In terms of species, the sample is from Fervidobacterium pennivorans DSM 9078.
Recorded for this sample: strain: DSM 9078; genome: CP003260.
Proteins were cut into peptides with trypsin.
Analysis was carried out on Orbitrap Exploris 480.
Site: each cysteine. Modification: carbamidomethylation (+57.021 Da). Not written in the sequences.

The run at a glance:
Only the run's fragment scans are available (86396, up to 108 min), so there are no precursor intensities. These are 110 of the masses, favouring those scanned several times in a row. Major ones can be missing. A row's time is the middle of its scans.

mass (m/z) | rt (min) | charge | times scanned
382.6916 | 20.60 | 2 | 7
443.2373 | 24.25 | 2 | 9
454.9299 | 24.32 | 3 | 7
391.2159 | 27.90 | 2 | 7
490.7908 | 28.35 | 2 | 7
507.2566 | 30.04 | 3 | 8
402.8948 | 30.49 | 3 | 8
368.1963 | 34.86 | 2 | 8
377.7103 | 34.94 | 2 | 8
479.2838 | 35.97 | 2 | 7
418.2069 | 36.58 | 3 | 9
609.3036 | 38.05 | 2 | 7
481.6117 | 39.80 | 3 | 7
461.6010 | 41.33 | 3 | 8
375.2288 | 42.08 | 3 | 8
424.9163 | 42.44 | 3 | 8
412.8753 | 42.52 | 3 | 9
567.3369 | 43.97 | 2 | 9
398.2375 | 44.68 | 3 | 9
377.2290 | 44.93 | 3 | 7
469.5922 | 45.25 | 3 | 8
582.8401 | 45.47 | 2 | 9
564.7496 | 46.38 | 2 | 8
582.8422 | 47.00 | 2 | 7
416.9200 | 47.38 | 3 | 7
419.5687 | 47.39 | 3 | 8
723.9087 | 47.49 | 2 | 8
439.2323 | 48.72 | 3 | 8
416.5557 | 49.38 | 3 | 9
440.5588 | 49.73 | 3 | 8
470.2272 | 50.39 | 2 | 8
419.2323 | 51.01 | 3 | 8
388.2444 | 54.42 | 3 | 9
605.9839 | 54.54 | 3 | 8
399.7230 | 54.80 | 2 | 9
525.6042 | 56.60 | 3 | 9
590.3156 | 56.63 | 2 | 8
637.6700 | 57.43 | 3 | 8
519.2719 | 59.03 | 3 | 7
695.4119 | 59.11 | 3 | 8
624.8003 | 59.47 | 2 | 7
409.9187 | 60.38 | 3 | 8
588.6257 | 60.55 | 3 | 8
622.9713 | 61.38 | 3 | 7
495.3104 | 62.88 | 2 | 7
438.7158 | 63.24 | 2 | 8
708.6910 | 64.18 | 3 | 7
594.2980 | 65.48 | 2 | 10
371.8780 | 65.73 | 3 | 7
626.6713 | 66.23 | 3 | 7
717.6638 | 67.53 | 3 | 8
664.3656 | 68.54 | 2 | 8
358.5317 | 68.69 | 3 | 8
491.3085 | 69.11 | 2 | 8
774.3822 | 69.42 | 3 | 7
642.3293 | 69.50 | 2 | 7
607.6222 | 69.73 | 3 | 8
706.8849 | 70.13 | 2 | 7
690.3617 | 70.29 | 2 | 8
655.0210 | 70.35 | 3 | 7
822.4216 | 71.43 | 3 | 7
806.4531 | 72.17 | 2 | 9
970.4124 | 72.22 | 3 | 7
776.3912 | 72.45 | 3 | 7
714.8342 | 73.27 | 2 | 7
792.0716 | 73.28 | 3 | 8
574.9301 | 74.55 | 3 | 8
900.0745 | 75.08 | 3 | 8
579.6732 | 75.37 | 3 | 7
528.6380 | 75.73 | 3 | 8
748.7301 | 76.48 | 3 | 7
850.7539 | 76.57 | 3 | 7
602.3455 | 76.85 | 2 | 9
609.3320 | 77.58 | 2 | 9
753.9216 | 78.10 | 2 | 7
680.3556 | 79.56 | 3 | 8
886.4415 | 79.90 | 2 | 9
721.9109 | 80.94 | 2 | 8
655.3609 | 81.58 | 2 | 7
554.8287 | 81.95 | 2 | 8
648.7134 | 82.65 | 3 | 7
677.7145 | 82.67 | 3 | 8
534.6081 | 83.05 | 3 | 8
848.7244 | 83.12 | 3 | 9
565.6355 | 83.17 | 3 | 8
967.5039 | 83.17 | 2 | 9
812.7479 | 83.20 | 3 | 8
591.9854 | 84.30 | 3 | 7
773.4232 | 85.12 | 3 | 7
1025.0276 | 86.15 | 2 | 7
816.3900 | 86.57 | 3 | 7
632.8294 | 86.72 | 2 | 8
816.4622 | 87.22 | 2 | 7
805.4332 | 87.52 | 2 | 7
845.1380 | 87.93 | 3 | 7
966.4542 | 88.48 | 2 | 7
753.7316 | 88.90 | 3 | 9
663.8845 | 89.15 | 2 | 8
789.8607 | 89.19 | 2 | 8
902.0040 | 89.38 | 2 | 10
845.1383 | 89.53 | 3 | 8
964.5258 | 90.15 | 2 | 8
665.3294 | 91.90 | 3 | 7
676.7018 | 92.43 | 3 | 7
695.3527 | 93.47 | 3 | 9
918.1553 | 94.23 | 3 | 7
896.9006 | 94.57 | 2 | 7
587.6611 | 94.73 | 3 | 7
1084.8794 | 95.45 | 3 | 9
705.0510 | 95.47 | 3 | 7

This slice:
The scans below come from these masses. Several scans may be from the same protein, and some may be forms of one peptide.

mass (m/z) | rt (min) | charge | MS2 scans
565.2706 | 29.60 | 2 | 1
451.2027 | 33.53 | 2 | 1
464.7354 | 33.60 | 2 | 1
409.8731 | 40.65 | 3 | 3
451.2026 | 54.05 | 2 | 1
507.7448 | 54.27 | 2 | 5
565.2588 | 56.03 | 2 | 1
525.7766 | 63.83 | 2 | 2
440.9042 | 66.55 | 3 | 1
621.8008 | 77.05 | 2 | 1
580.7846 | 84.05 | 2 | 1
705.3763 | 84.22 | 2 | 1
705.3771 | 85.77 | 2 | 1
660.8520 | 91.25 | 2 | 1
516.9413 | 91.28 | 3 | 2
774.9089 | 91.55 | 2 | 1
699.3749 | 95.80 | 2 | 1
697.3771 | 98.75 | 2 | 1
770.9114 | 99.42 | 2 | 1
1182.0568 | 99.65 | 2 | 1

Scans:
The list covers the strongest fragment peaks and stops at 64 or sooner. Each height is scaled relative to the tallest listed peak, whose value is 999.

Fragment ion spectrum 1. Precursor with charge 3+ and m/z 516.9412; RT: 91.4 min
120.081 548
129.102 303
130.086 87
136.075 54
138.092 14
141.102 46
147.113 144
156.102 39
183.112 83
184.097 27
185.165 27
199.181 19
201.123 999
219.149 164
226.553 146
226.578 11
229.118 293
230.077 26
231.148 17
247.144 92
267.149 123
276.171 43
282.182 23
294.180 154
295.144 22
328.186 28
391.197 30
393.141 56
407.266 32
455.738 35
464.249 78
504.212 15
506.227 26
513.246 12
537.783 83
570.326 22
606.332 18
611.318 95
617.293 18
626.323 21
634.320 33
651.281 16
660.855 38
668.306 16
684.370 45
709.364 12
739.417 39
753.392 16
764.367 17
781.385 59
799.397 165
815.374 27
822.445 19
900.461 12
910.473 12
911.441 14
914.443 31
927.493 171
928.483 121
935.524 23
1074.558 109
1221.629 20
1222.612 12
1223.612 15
Fragment assignments:
m/z 120.08: imm. F
m/z 129.10: y1-H2O
m/z 130.09: y1-NH3
m/z 136.08: imm. Y
m/z 147.11: y1
m/z 201.12: a2
m/z 219.15: VF-CO internal
m/z 229.12: b2
m/z 230.08: DN internal
m/z 247.14: VF internal
m/z 267.15: FF-CO internal
m/z 276.17: y2-H2O
m/z 294.18: y2
m/z 295.14: FF internal
m/z 328.19: b3
m/z 391.20: y6-H2O++
m/z 393.14: DNY internal
m/z 407.27: y3
m/z 455.74: y7-NH3++
m/z 464.25: y7++
m/z 506.23: DNYL internal
m/z 537.78: y8++
m/z 570.33: y4
m/z 611.32: y9++
m/z 660.86: y10++
m/z 684.37: y5
m/z 781.39: y6-H2O
m/z 799.40: y6
m/z 910.47: y7-NH3
m/z 927.49: y7
m/z 1074.56: y8
m/z 1221.63: y9
Best hit: DLVFFKDNYLFK, 0.99

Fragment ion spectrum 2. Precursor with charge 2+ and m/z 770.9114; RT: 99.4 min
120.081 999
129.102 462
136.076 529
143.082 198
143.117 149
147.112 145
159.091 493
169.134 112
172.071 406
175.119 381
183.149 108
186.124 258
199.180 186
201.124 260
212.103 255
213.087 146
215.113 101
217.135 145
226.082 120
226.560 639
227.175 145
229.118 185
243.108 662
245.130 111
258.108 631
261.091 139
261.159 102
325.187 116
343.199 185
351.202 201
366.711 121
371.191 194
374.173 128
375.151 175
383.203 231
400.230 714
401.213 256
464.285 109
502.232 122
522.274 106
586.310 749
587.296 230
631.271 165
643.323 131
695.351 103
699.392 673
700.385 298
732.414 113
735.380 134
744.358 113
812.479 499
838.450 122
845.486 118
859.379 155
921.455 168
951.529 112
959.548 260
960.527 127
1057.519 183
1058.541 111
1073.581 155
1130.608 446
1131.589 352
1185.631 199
Fragment assignments:
m/z 120.08: imm. F
m/z 159.09: imm. W
m/z 172.07: b2
m/z 215.11: a3
m/z 226.08: b3-NH3
m/z 243.11: b3
m/z 351.20: y3
m/z 464.29: y4
m/z 838.45: y7
m/z 951.53: y8
m/z 1185.63: y10
Best hit: NGALSFISTWIGKF, 0.90

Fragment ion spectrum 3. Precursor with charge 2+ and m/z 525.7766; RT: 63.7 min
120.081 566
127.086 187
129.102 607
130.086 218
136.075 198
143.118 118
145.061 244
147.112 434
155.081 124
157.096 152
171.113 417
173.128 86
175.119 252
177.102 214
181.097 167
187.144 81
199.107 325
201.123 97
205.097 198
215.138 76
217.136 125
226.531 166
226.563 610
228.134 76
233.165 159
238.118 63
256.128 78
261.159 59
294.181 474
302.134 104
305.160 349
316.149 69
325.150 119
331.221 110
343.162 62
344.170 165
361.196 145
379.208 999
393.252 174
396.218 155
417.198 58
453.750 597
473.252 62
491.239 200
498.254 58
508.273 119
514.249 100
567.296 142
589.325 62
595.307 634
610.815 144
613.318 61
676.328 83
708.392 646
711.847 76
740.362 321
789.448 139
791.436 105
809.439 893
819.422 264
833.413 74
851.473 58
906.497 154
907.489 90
Fragment assignments:
m/z 120.08: imm. F
m/z 129.10: y1-H2O
m/z 130.09: y1-NH3
m/z 145.06: b2
m/z 147.11: y1
m/z 238.12: GPT-H2O internal
m/z 256.13: GPT internal
m/z 294.18: y2
m/z 302.13: SDV internal
m/z 316.15: LSD internal
m/z 325.15: b4-H2O
m/z 343.16: b4
m/z 393.25: y3
m/z 396.22: y7-H2O++
m/z 417.20: TLSD internal
m/z 453.75: y8++
m/z 473.25: y9-H2O++
m/z 508.27: y4
m/z 514.25: PTLSD internal
m/z 595.31: y5
m/z 613.32: PTLSDV internal
m/z 708.39: y6
m/z 791.44: y7-H2O
m/z 809.44: y7
m/z 906.50: y8
Best hit: SGPTLSDVFK, 0.99

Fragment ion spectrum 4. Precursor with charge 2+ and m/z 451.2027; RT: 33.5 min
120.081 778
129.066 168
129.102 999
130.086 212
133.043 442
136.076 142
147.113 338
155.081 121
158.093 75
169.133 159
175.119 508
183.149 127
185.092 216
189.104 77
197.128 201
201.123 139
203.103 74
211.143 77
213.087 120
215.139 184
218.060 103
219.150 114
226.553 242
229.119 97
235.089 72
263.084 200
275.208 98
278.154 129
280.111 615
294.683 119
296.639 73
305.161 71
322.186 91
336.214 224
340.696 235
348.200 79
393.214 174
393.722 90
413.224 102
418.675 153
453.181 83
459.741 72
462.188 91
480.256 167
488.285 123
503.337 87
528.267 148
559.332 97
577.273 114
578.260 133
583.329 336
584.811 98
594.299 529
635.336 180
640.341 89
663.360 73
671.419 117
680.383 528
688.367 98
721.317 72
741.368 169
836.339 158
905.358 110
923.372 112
Fragment assignments:
m/z 120.08: imm. F
m/z 133.04: a1
m/z 158.09: y1-NH3
m/z 175.12: y1
m/z 280.11: a2
m/z 305.16: y2-NH3
m/z 322.19: y2
m/z 480.26: y4
m/z 577.27: y5-NH3
m/z 594.30: y5
m/z 741.37: y6
Best hit: CFNSAFR, 0.99

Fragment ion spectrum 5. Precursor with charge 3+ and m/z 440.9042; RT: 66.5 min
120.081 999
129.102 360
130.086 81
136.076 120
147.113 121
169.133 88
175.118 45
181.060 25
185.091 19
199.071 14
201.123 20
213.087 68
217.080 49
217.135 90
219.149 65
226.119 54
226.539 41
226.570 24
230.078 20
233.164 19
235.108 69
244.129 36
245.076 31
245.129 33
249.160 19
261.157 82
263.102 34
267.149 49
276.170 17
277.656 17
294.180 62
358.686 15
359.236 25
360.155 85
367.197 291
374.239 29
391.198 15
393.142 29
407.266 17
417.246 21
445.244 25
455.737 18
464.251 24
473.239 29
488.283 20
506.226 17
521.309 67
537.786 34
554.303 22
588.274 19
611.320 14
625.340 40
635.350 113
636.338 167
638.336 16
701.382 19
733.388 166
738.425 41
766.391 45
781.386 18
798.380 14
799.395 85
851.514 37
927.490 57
Compared with scan 1, the neutral mass is about 228.11 Da lighter. The peaks in common include that scan's y1, y2, y3, y6, y7, y7++, y8++ and y9++.
Fragment assignments:
m/z 120.08: imm. F
m/z 129.10: y1-H2O
m/z 130.09: y1-NH3
m/z 136.08: imm. Y
m/z 147.11: y1
m/z 219.15: a2
m/z 276.17: y2-H2O
m/z 294.18: y2
m/z 391.20: y6-H2O++
m/z 393.14: DNY internal
m/z 407.27: y3
m/z 455.74: y7-NH3++
m/z 464.25: y7++
m/z 506.23: DNYL internal
m/z 537.79: y8++
m/z 611.32: y9++
m/z 781.39: y6-H2O
m/z 799.40: y6
m/z 927.49: y7
Best hit: VFFKDNYLFK, 0.98

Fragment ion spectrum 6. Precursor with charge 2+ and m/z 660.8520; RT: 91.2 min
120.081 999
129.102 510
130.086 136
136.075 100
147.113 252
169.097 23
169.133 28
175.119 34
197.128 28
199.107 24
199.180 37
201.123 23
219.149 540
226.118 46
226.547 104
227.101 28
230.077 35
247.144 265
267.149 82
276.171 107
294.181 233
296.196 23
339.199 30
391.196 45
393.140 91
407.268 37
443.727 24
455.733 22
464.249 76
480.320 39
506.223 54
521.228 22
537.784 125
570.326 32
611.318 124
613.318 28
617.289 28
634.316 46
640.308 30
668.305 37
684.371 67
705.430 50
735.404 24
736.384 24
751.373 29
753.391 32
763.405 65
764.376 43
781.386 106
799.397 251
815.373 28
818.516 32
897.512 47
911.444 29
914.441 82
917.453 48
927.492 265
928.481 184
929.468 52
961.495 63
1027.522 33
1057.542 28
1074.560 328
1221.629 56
The same neutral mass as scan 5, at another charge, but 25 min later. Recurring here: that scan's y1, y2, y3, y6, y7, y7++, y8++ and y9++.
Fragment assignments:
m/z 120.08: imm. F
m/z 129.10: y1-H2O
m/z 130.09: y1-NH3
m/z 136.08: imm. Y
m/z 147.11: y1
m/z 219.15: a2
m/z 230.08: DN internal
m/z 247.14: b2
m/z 276.17: y2-H2O
m/z 294.18: y2
m/z 391.20: y6-H2O++
m/z 393.14: DNY internal
m/z 407.27: y3
m/z 455.73: y7-NH3++
m/z 464.25: y7++
m/z 506.22: DNYL internal
m/z 537.78: y8++
m/z 570.33: y4
m/z 611.32: y9++
m/z 684.37: y5
m/z 751.37: b6
m/z 781.39: y6-H2O
m/z 799.40: y6
m/z 914.44: b7
m/z 927.49: y7
m/z 1027.52: b8
m/z 1057.54: y8-NH3
m/z 1074.56: y8
m/z 1221.63: y9
Best hit: VFFKDNYLFK, 0.99

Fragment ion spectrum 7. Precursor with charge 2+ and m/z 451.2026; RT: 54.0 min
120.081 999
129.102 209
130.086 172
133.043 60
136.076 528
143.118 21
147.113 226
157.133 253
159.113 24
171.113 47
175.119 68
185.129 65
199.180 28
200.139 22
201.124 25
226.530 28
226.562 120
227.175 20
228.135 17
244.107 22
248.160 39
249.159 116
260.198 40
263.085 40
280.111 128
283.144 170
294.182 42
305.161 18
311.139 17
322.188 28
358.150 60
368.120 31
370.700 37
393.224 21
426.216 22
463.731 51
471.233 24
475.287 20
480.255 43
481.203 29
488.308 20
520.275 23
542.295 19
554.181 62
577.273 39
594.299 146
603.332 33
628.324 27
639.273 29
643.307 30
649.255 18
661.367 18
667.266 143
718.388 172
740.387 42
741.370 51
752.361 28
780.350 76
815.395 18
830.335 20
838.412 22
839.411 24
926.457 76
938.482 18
Same precursor as scan 4, but 21 min later. Recurring here: scan 4's y1, y2, y4, y5 and y6.
Fragment assignments:
m/z 120.08: imm. F
m/z 133.04: a1
m/z 175.12: y1
m/z 280.11: a2
m/z 305.16: y2-NH3
m/z 322.19: y2
m/z 393.22: y3
m/z 480.26: y4
m/z 577.27: y5-NH3
m/z 594.30: y5
m/z 741.37: y6
Best hit: CFNSAFR, 0.95

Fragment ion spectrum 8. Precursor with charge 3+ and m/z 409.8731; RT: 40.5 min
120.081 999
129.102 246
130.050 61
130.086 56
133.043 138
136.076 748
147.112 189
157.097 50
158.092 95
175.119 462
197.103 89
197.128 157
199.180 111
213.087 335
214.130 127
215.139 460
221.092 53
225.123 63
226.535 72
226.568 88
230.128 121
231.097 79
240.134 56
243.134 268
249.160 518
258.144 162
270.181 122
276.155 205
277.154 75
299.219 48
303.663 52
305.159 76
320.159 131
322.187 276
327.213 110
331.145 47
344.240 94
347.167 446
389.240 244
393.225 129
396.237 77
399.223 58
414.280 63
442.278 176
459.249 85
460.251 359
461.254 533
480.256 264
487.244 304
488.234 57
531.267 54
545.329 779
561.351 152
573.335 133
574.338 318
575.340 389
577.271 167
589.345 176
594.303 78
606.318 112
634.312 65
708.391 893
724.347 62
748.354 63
Against scan 4, this peptide measures about 326.21 Da heavier. Recurring here: scan 4's y1, y2, y4 and y5.
Fragment assignments:
m/z 120.08: imm. F
m/z 133.04: imm. C(cam)
m/z 158.09: y1-NH3
m/z 175.12: y1
m/z 197.10: b2-NH3
m/z 214.13: b2
m/z 299.22: a3
m/z 305.16: y2-NH3
m/z 322.19: y2
m/z 327.21: b3
m/z 393.23: y3
m/z 459.25: a4
m/z 480.26: y4
m/z 487.24: b4
m/z 577.27: y5-NH3
m/z 594.30: y5
m/z 606.32: a5
m/z 634.31: b5
m/z 724.35: y6-NH3
m/z 748.35: b6
Best hit: GRICFNSAFR, 0.99

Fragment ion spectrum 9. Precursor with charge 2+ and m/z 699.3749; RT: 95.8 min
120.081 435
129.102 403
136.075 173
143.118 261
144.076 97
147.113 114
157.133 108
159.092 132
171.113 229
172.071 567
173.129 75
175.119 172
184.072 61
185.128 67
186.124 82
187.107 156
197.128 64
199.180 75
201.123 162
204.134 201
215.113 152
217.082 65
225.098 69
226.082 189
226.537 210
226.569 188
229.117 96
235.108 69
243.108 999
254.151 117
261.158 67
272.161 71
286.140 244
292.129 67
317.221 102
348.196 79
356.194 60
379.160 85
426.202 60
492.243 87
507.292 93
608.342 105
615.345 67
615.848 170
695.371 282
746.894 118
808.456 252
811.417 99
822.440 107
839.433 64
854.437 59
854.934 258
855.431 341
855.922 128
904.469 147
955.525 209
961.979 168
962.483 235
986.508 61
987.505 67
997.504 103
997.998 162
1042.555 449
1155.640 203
Compared with scan 2, this peptide measures about 143.07 Da lighter. Shared peaks include scan 2's b2 and b3. Shifted by that mass: that scan's y7 to 695.37 (y6 here), y8 to 808.46 (y7 here), y10 to 1042.56 (y9 here).
Fragment assignments:
m/z 120.08: imm. F
m/z 129.10: y1-H2O
m/z 143.12: IG-CO internal
m/z 144.08: a2
m/z 147.11: y1
m/z 157.13: AL-CO internal
m/z 159.09: imm. W
m/z 171.11: IG internal
m/z 172.07: b2
m/z 173.13: LS-CO internal
m/z 185.13: AL internal
m/z 186.12: y2-H2O
m/z 187.11: y2-NH3
m/z 201.12: LS internal
m/z 204.13: y2
m/z 215.11: a3
m/z 225.10: b3-H2O
m/z 226.08: b3-NH3
m/z 235.11: SF internal
m/z 243.11: b3
m/z 254.15: ALS-H2O internal
m/z 261.16: FI internal
m/z 272.16: ALS internal
m/z 292.13: TW[+3.9949] internal
m/z 317.22: y3
m/z 356.19: b4
m/z 379.16: STW[+3.9949] internal
m/z 426.20: b5-NH3
m/z 492.24: ISTW[+3.9949] internal
m/z 507.29: y4
m/z 608.34: y5
m/z 695.37: y6
m/z 808.46: y7
m/z 955.53: y8
m/z 1042.56: y9
m/z 1155.64: y10
Best hit: NGALSFISTW[+3.9949]IGK, 0.90

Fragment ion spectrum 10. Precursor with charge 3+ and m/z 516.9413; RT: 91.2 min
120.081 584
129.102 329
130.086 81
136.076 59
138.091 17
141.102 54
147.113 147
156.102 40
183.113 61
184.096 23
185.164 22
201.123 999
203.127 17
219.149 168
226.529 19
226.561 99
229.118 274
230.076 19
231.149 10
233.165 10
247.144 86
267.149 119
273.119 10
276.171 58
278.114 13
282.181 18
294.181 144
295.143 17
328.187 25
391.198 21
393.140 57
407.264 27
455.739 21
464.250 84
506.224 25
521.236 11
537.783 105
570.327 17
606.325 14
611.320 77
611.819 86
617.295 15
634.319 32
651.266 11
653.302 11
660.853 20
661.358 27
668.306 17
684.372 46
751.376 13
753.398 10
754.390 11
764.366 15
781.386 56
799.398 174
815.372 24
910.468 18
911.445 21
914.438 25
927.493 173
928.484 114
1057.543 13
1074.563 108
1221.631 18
The same precursor as scan 1 and at about the same time. Recurring here: scan 1's y6, y7, y7++, y8, y8++, y9, y9++ and y10++.
Fragment assignments:
m/z 120.08: imm. F
m/z 129.10: y1-H2O
m/z 130.09: y1-NH3
m/z 136.08: imm. Y
m/z 147.11: y1
m/z 201.12: a2
m/z 219.15: VF-CO internal
m/z 229.12: b2
m/z 230.08: DN internal
m/z 247.14: VF internal
m/z 267.15: FF-CO internal
m/z 276.17: y2-H2O
m/z 278.11: NY internal
m/z 294.18: y2
m/z 295.14: FF internal
m/z 328.19: b3
m/z 391.20: y6-H2O++
m/z 393.14: DNY internal
m/z 407.26: y3
m/z 455.74: y7-NH3++
m/z 464.25: y7++
m/z 506.22: DNYL internal
m/z 521.24: KDNY internal
m/z 537.78: y8++
m/z 570.33: y4
m/z 611.32: y9++
m/z 611.82: y9++ 13C
m/z 660.85: y10++
m/z 661.36: y10++ 13C
m/z 684.37: y5
m/z 781.39: y6-H2O
m/z 799.40: y6
m/z 910.47: y7-NH3
m/z 927.49: y7
m/z 1057.54: y8-NH3
m/z 1074.56: y8
m/z 1221.63: y9
Best hit: DLVFFKDNYLFK, 0.99

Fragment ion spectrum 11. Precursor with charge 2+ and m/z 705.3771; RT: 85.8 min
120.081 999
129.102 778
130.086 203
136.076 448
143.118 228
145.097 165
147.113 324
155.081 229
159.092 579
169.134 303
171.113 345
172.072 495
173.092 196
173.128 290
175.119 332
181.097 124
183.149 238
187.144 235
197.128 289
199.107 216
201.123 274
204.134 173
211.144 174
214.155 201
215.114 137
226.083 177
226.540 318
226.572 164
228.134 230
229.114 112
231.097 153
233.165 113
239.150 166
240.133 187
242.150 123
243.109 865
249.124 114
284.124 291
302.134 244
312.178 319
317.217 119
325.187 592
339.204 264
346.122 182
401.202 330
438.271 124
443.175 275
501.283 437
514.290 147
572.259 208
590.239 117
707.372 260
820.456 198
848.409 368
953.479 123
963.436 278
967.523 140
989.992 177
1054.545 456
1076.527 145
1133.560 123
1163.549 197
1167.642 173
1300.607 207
Against scan 9, the neutral mass is about 12.00 Da heavier. The peaks in common include that scan's b2, b3, y1, y2 and y3. Moved by the same mass: that scan's y6 to 707.37, y7 to 820.46, y8 to 967.52, y10 to 1167.64.
Fragment assignments:
m/z 120.08: imm. F
m/z 129.10: y1-H2O
m/z 130.09: y1-NH3
m/z 147.11: y1
m/z 159.09: imm. W
m/z 172.07: b2
m/z 204.13: y2
m/z 215.11: a3
m/z 226.08: b3-NH3
m/z 242.15: GAL internal
m/z 243.11: b3
m/z 317.22: y3
m/z 501.28: y4-H2O
m/z 707.37: y6
m/z 820.46: y7
m/z 967.52: y8
m/z 1167.64: y10
Best hit: NGALSFISTW[+15.9949]IGK, 0.70

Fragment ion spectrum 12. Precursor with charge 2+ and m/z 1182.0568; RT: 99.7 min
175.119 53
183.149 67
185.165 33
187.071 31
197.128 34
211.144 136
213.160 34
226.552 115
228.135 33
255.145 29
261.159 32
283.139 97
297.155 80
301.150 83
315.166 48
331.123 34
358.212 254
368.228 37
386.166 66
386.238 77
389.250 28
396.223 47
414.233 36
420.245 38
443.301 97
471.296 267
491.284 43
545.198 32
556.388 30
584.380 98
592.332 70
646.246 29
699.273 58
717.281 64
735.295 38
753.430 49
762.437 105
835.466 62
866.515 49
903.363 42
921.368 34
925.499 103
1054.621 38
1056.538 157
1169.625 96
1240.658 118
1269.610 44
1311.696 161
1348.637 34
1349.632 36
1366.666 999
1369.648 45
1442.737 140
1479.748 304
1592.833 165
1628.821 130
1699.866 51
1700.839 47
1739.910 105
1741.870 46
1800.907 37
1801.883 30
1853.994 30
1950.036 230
Fragment assignments:
m/z 331.12: b4
m/z 420.25: y4
m/z 491.28: y5
m/z 545.20: b6-H2O
m/z 592.33: y6
m/z 646.25: b7-H2O
m/z 717.28: b8-H2O
m/z 735.30: b8
m/z 762.44: y8
m/z 903.36: b9-H2O
m/z 921.37: b9
m/z 925.50: y9
m/z 1056.54: y10
m/z 1169.63: y11
m/z 1240.66: y12
m/z 1311.70: y13
m/z 1442.74: y14
m/z 1628.82: y15
m/z 1699.87: y16
m/z 1800.91: y17
Best hit: SGEGMTTAWMAAIMYGLTATATK, 0.99

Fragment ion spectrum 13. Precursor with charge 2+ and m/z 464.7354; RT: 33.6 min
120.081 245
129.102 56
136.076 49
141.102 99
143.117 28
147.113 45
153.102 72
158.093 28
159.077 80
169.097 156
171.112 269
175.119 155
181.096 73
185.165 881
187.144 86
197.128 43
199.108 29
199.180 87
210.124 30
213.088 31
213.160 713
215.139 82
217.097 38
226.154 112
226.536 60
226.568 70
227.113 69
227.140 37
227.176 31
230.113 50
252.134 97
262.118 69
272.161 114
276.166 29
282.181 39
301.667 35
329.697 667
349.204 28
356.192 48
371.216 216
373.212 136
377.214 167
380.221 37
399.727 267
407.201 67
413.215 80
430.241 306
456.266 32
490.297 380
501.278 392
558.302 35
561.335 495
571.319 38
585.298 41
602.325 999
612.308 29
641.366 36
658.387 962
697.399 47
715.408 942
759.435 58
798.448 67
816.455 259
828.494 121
Fragment assignments: no assignments
Best hit: none found

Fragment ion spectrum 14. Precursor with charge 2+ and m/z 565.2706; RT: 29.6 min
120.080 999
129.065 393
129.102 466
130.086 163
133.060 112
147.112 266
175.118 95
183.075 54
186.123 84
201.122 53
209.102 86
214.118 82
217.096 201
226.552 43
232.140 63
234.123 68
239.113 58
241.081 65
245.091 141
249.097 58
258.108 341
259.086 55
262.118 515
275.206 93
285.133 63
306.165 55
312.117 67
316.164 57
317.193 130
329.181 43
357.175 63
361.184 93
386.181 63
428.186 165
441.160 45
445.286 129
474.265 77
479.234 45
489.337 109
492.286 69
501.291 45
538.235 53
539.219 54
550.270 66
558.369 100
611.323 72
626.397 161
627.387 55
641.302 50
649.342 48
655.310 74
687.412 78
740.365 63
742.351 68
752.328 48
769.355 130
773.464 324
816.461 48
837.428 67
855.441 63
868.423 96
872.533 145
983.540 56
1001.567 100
Fragment assignments:
m/z 120.08: imm. F
m/z 133.06: y1
m/z 234.12: a2
m/z 245.09: b2-NH3
m/z 262.12: b2
m/z 361.18: b3
m/z 428.19: y4
m/z 479.23: NVQH internal
m/z 538.24: y5-H2O
m/z 539.22: y5-NH3
m/z 655.31: y6
m/z 752.33: y7-NH3
m/z 769.36: y7
m/z 868.42: y8
Best hit: FNVNVQHASN, 0.99

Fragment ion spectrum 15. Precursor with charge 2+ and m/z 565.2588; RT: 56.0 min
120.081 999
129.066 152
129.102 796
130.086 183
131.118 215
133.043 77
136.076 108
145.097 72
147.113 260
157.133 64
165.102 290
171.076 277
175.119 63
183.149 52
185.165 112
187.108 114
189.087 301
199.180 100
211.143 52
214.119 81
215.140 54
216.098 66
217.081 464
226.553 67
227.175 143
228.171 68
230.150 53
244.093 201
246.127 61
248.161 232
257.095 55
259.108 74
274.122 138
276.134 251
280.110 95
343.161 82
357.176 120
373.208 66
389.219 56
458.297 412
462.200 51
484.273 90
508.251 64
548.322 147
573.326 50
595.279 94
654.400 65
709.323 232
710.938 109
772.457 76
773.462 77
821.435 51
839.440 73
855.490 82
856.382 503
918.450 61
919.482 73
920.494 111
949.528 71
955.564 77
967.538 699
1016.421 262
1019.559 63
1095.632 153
Fragment assignments:
m/z 120.08: imm. F
m/z 133.04: imm. C(cam)
m/z 246.13: a2
m/z 274.12: b2
m/z 508.25: y4
m/z 595.28: y5
m/z 709.32: y6
m/z 856.38: y7
m/z 1016.42: y8
Best hit: ICFNSAFRD, 0.99

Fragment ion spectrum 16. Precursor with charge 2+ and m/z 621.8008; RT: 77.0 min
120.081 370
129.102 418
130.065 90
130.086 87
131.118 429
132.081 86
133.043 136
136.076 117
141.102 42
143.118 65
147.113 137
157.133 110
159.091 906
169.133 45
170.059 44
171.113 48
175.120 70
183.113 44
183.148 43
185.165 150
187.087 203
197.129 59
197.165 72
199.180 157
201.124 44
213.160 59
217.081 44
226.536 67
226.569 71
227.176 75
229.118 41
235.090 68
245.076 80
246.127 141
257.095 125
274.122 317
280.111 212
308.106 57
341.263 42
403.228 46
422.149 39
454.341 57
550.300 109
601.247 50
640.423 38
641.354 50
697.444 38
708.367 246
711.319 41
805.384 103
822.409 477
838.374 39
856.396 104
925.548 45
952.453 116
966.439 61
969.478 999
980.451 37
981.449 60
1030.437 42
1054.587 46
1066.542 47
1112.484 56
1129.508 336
Relative to scan 15, the neutral mass is about 113.08 Da heavier. Shared peaks include scan 15's b2. Shifted by that mass: scan 15's y5 to 708.37 (y6 here), y6 to 822.41 (y7 here), y7 to 969.48 (y8 here), y8 to 1129.51 (y9 here).
Fragment assignments:
m/z 120.08: imm. F
m/z 133.04: imm. C(cam)
m/z 229.12: y2-H2O
m/z 246.13: a2
m/z 274.12: b2
m/z 403.23: y3
m/z 422.15: CFN internal
m/z 550.30: y4
m/z 708.37: y6
m/z 805.38: y7-NH3
m/z 822.41: y7
m/z 952.45: y8-NH3
m/z 969.48: y8
m/z 1112.48: y9-NH3
m/z 1129.51: y9
Best hit: ICFNSAFRDL, 0.99

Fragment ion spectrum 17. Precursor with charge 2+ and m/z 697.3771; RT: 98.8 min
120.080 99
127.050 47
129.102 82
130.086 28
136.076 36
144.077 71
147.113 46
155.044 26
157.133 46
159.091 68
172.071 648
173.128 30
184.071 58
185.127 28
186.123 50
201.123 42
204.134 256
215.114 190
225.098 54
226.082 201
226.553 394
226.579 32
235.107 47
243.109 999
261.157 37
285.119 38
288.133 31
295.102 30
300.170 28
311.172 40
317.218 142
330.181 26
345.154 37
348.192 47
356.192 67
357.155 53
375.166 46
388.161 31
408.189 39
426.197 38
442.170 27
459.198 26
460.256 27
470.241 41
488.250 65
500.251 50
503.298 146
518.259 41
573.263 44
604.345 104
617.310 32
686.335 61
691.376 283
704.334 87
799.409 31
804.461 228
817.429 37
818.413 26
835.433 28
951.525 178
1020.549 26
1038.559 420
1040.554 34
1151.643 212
Relative to scan 9, this peptide measures about 4.00 Da lighter. Shared peaks include scan 9's b2, b3, b4, y1, y2 and y3. Shifted by that mass: scan 9's y4 to 503.30, y5 to 604.35, y6 to 691.38, y7 to 804.46, y8 to 951.53.
Fragment assignments:
m/z 120.08: imm. F
m/z 129.10: y1-H2O
m/z 130.09: y1-NH3
m/z 144.08: a2
m/z 147.11: y1
m/z 155.04: b2-NH3
m/z 157.13: AL-CO internal
m/z 159.09: imm. W
m/z 172.07: b2
m/z 173.13: LS-CO internal
m/z 185.13: AL internal
m/z 186.12: y2-H2O
m/z 201.12: LS internal
m/z 204.13: y2
m/z 215.11: a3
m/z 225.10: b3-H2O
m/z 226.08: b3-NH3
m/z 235.11: SF internal
m/z 243.11: b3
m/z 261.16: FI internal
m/z 288.13: TW internal
m/z 300.17: WI internal
m/z 317.22: y3
m/z 330.18: LSF-H2O internal
m/z 348.19: LSF internal
m/z 356.19: b4
m/z 357.16: STW-H2O internal
m/z 375.17: STW internal
m/z 426.20: b5-NH3
m/z 488.25: ISTW internal
m/z 503.30: y4
m/z 573.26: b6-NH3
m/z 604.35: y5
m/z 691.38: y6
m/z 804.46: y7
m/z 951.53: y8
m/z 1020.55: y9-H2O
m/z 1038.56: y9
m/z 1151.64: y10
Best hit: NGALSFISTWIGK, 0.99

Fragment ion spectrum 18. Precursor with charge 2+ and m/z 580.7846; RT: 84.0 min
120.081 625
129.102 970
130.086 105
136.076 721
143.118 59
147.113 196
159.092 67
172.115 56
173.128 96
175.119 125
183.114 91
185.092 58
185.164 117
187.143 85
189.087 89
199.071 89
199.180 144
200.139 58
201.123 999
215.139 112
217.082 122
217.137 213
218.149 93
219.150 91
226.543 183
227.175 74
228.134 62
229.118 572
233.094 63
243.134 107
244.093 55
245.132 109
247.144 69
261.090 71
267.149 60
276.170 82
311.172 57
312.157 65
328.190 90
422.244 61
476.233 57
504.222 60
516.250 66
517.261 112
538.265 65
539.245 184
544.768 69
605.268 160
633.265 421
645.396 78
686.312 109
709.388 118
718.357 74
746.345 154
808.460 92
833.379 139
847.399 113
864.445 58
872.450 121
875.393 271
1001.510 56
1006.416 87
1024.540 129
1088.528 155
Compared with scan 1, the neutral mass is about 388.25 Da lighter. Shared peaks include scan 1's b2 and b3. Moved by the same mass: scan 1's y7 to 539.25 (y4 here), y8 to 686.31 (y5 here), y9 to 833.38 (y6 here).
Fragment assignments:
m/z 120.08: imm. F
m/z 136.08: imm. Y
m/z 201.12: a2
m/z 229.12: b2
m/z 328.19: b3
m/z 538.27: FFKD internal
m/z 539.25: y4
m/z 686.31: y5
m/z 833.38: y6
Best hit: DLVFFKDNY, 0.60

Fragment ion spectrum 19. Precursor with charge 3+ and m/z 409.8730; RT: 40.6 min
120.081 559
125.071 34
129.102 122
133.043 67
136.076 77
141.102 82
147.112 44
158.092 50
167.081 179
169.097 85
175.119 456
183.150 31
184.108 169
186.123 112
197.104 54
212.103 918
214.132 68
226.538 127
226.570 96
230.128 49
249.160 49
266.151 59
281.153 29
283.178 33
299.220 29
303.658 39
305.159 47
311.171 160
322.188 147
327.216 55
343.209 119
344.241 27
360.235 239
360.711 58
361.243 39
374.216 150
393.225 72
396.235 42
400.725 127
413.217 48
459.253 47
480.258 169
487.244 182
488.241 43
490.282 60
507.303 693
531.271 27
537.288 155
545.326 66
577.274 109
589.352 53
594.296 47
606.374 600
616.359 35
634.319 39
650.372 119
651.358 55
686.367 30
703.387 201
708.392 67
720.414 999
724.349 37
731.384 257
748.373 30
Same precursor as scan 8 and at about the same time. Recurring here: scan 8's b3, b4, b5, y1, y2, y3, y4 and y5.
Fragment assignments:
m/z 120.08: imm. F
m/z 133.04: imm. C(cam)
m/z 158.09: y1-NH3
m/z 175.12: y1
m/z 197.10: b2-NH3
m/z 214.13: b2
m/z 299.22: a3
m/z 305.16: y2-NH3
m/z 322.19: y2
m/z 327.22: b3
m/z 393.23: y3
m/z 459.25: a4
m/z 480.26: y4
m/z 487.24: b4
m/z 577.27: y5-NH3
m/z 594.30: y5
m/z 634.32: b5
m/z 724.35: y6-NH3
Best hit: GRICFNSAFR, 0.99

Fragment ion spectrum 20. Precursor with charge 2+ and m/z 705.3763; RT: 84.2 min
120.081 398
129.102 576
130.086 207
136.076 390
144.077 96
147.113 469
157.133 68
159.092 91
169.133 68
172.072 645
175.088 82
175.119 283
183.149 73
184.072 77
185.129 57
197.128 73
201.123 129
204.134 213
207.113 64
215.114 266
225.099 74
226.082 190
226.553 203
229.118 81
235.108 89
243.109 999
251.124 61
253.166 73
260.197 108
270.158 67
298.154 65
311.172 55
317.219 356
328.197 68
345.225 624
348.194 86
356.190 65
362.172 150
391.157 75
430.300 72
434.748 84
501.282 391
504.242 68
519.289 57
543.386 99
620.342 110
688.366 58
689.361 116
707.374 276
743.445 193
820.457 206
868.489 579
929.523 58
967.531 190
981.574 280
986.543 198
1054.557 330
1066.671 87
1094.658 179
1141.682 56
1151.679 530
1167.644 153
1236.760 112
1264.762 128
Compared with scan 17, the neutral mass is about 16.00 Da heavier. Recurring here: that scan's b2, b3, b4, y1, y2 and y3. Shifted by that mass: that scan's y4 to 519.29, y5 to 620.34, y6 to 707.37, y7 to 820.46, y8 to 967.53.
Fragment assignments:
m/z 120.08: imm. F
m/z 129.10: y1-H2O
m/z 130.09: y1-NH3
m/z 144.08: a2
m/z 147.11: y1
m/z 157.13: AL-CO internal
m/z 159.09: imm. W
m/z 172.07: b2
m/z 185.13: AL internal
m/z 201.12: LS internal
m/z 204.13: y2
m/z 207.11: SF-CO internal
m/z 215.11: a3
m/z 225.10: b3-H2O
m/z 226.08: b3-NH3
m/z 235.11: SF internal
m/z 243.11: b3
m/z 317.22: y3
m/z 328.20: a4
m/z 348.19: LSF internal
m/z 356.19: b4
m/z 501.28: y4-H2O
m/z 504.24: ISTW[+15.9949] internal
m/z 519.29: y4
m/z 620.34: y5
m/z 689.36: y6-H2O
m/z 707.37: y6
m/z 820.46: y7
m/z 967.53: y8
m/z 1054.56: y9
m/z 1167.64: y10
Best hit: NGALSFISTW[+15.9949]IGK, 0.90

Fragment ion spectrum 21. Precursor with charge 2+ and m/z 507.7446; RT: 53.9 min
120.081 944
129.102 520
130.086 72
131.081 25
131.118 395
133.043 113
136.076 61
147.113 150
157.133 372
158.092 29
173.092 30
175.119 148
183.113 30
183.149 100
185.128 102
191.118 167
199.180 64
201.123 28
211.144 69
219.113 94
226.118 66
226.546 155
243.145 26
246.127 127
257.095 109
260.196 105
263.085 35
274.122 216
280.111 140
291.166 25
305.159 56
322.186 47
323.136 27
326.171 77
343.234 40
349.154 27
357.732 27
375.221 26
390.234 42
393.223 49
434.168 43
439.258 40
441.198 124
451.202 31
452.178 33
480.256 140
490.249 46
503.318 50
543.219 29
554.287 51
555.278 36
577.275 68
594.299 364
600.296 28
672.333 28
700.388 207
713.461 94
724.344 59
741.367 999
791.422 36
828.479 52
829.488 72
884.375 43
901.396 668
Relative to scan 4, this peptide measures about 113.08 Da heavier. The peaks in common include scan 4's y1, y2, y4, y5 and y6.
Fragment assignments:
m/z 120.08: imm. F
m/z 133.04: imm. C(cam)
m/z 158.09: y1-NH3
m/z 175.12: y1
m/z 191.12: AF-CO internal
m/z 219.11: AF internal
m/z 246.13: a2
m/z 274.12: b2
m/z 305.16: y2-NH3
m/z 322.19: y2
m/z 393.22: y3
m/z 451.20: y7++
m/z 480.26: y4
m/z 577.28: y5-NH3
m/z 594.30: y5
m/z 724.34: y6-NH3
m/z 741.37: y6
m/z 884.38: y7-NH3
m/z 901.40: y7
Best hit: ICFNSAFR, 0.99

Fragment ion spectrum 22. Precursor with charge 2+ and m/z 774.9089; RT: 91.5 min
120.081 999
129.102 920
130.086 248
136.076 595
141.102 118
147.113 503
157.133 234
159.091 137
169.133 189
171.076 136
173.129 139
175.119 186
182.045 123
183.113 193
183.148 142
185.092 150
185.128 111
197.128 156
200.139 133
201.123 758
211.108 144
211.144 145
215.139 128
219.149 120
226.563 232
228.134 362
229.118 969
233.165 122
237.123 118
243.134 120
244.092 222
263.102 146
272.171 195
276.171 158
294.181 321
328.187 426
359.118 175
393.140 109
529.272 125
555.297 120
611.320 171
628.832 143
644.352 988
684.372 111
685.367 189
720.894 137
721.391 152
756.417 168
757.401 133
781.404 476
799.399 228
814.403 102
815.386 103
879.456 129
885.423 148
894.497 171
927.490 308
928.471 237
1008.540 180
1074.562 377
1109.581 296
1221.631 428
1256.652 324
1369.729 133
The same neutral mass as scan 10, in a different charge state and at about the same time. Shared peaks include scan 10's y1, y2, y5, y6, y7, y8, y9 and y9++.
Fragment assignments:
m/z 120.08: imm. F
m/z 129.10: y1-H2O
m/z 130.09: y1-NH3
m/z 136.08: imm. Y
m/z 147.11: y1
m/z 201.12: a2
m/z 211.11: b2-H2O
m/z 229.12: b2
m/z 276.17: y2-H2O
m/z 294.18: y2
m/z 328.19: b3
m/z 393.14: DNY internal
m/z 529.27: y8-NH3++
m/z 611.32: y9++
m/z 684.37: y5
m/z 799.40: y6
m/z 927.49: y7
m/z 1074.56: y8
m/z 1221.63: y9
Best hit: DLVFFKDNYLFK, 0.99

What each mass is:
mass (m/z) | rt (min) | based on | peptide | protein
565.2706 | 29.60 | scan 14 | FNVNVQHASN | Transporter component (H9UBQ3)
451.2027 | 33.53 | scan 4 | CFNSAFR | Transporter component (H9UBQ3)
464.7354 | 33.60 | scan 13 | not assigned | -
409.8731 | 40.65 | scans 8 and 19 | GRICFNSAFR | Transporter component (H9UBQ3)
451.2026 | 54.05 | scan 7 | CFNSAFR | Transporter component (H9UBQ3)
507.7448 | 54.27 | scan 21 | ICFNSAFR | Transporter component (H9UBQ3)
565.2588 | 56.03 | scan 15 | ICFNSAFRD | Transporter component (H9UBQ3)
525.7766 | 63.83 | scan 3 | SGPTLSDVFK | Transporter component (H9UBQ3)
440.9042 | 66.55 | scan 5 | VFFKDNYLFK | Transporter component (H9UBQ3)
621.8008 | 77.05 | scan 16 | ICFNSAFRDL | Transporter component (H9UBQ3)
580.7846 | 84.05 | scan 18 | DLVFFKDNY (uncertain) | Transporter component (H9UBQ3), if the peptide is right
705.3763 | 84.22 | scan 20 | NGALSFISTW[+15.9949]IGK | Transporter component (H9UBQ3)
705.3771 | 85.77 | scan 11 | NGALSFISTW[+15.9949]IGK (uncertain) | Transporter component (H9UBQ3), if the peptide is right
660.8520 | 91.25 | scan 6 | VFFKDNYLFK | Transporter component (H9UBQ3)
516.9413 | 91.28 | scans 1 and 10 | DLVFFKDNYLFK | Transporter component (H9UBQ3)
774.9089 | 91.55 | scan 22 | DLVFFKDNYLFK | Transporter component (H9UBQ3)
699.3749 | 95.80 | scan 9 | NGALSFISTW[+3.9949]IGK | Transporter component (H9UBQ3)
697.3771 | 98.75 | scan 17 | NGALSFISTWIGK | Transporter component (H9UBQ3)
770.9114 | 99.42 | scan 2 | NGALSFISTWIGKF | Transporter component (H9UBQ3)
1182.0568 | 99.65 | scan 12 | SGEGMTTAWMAAIMYGLTATATK | Transporter component (H9UBQ3)

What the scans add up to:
- Scans 1, 2, 3, 4, 5, 6, 7, 8, 9, 10, 12, 14, 15, 16, 17, 19, 20, 21 and 22: 12 peptides of Transporter component (Ferpe_0830, H9UBQ3). These scans cover residues 19-40, 99-144 and 150-159 of its 330 residues. Scans 11 and 18 may belong here too.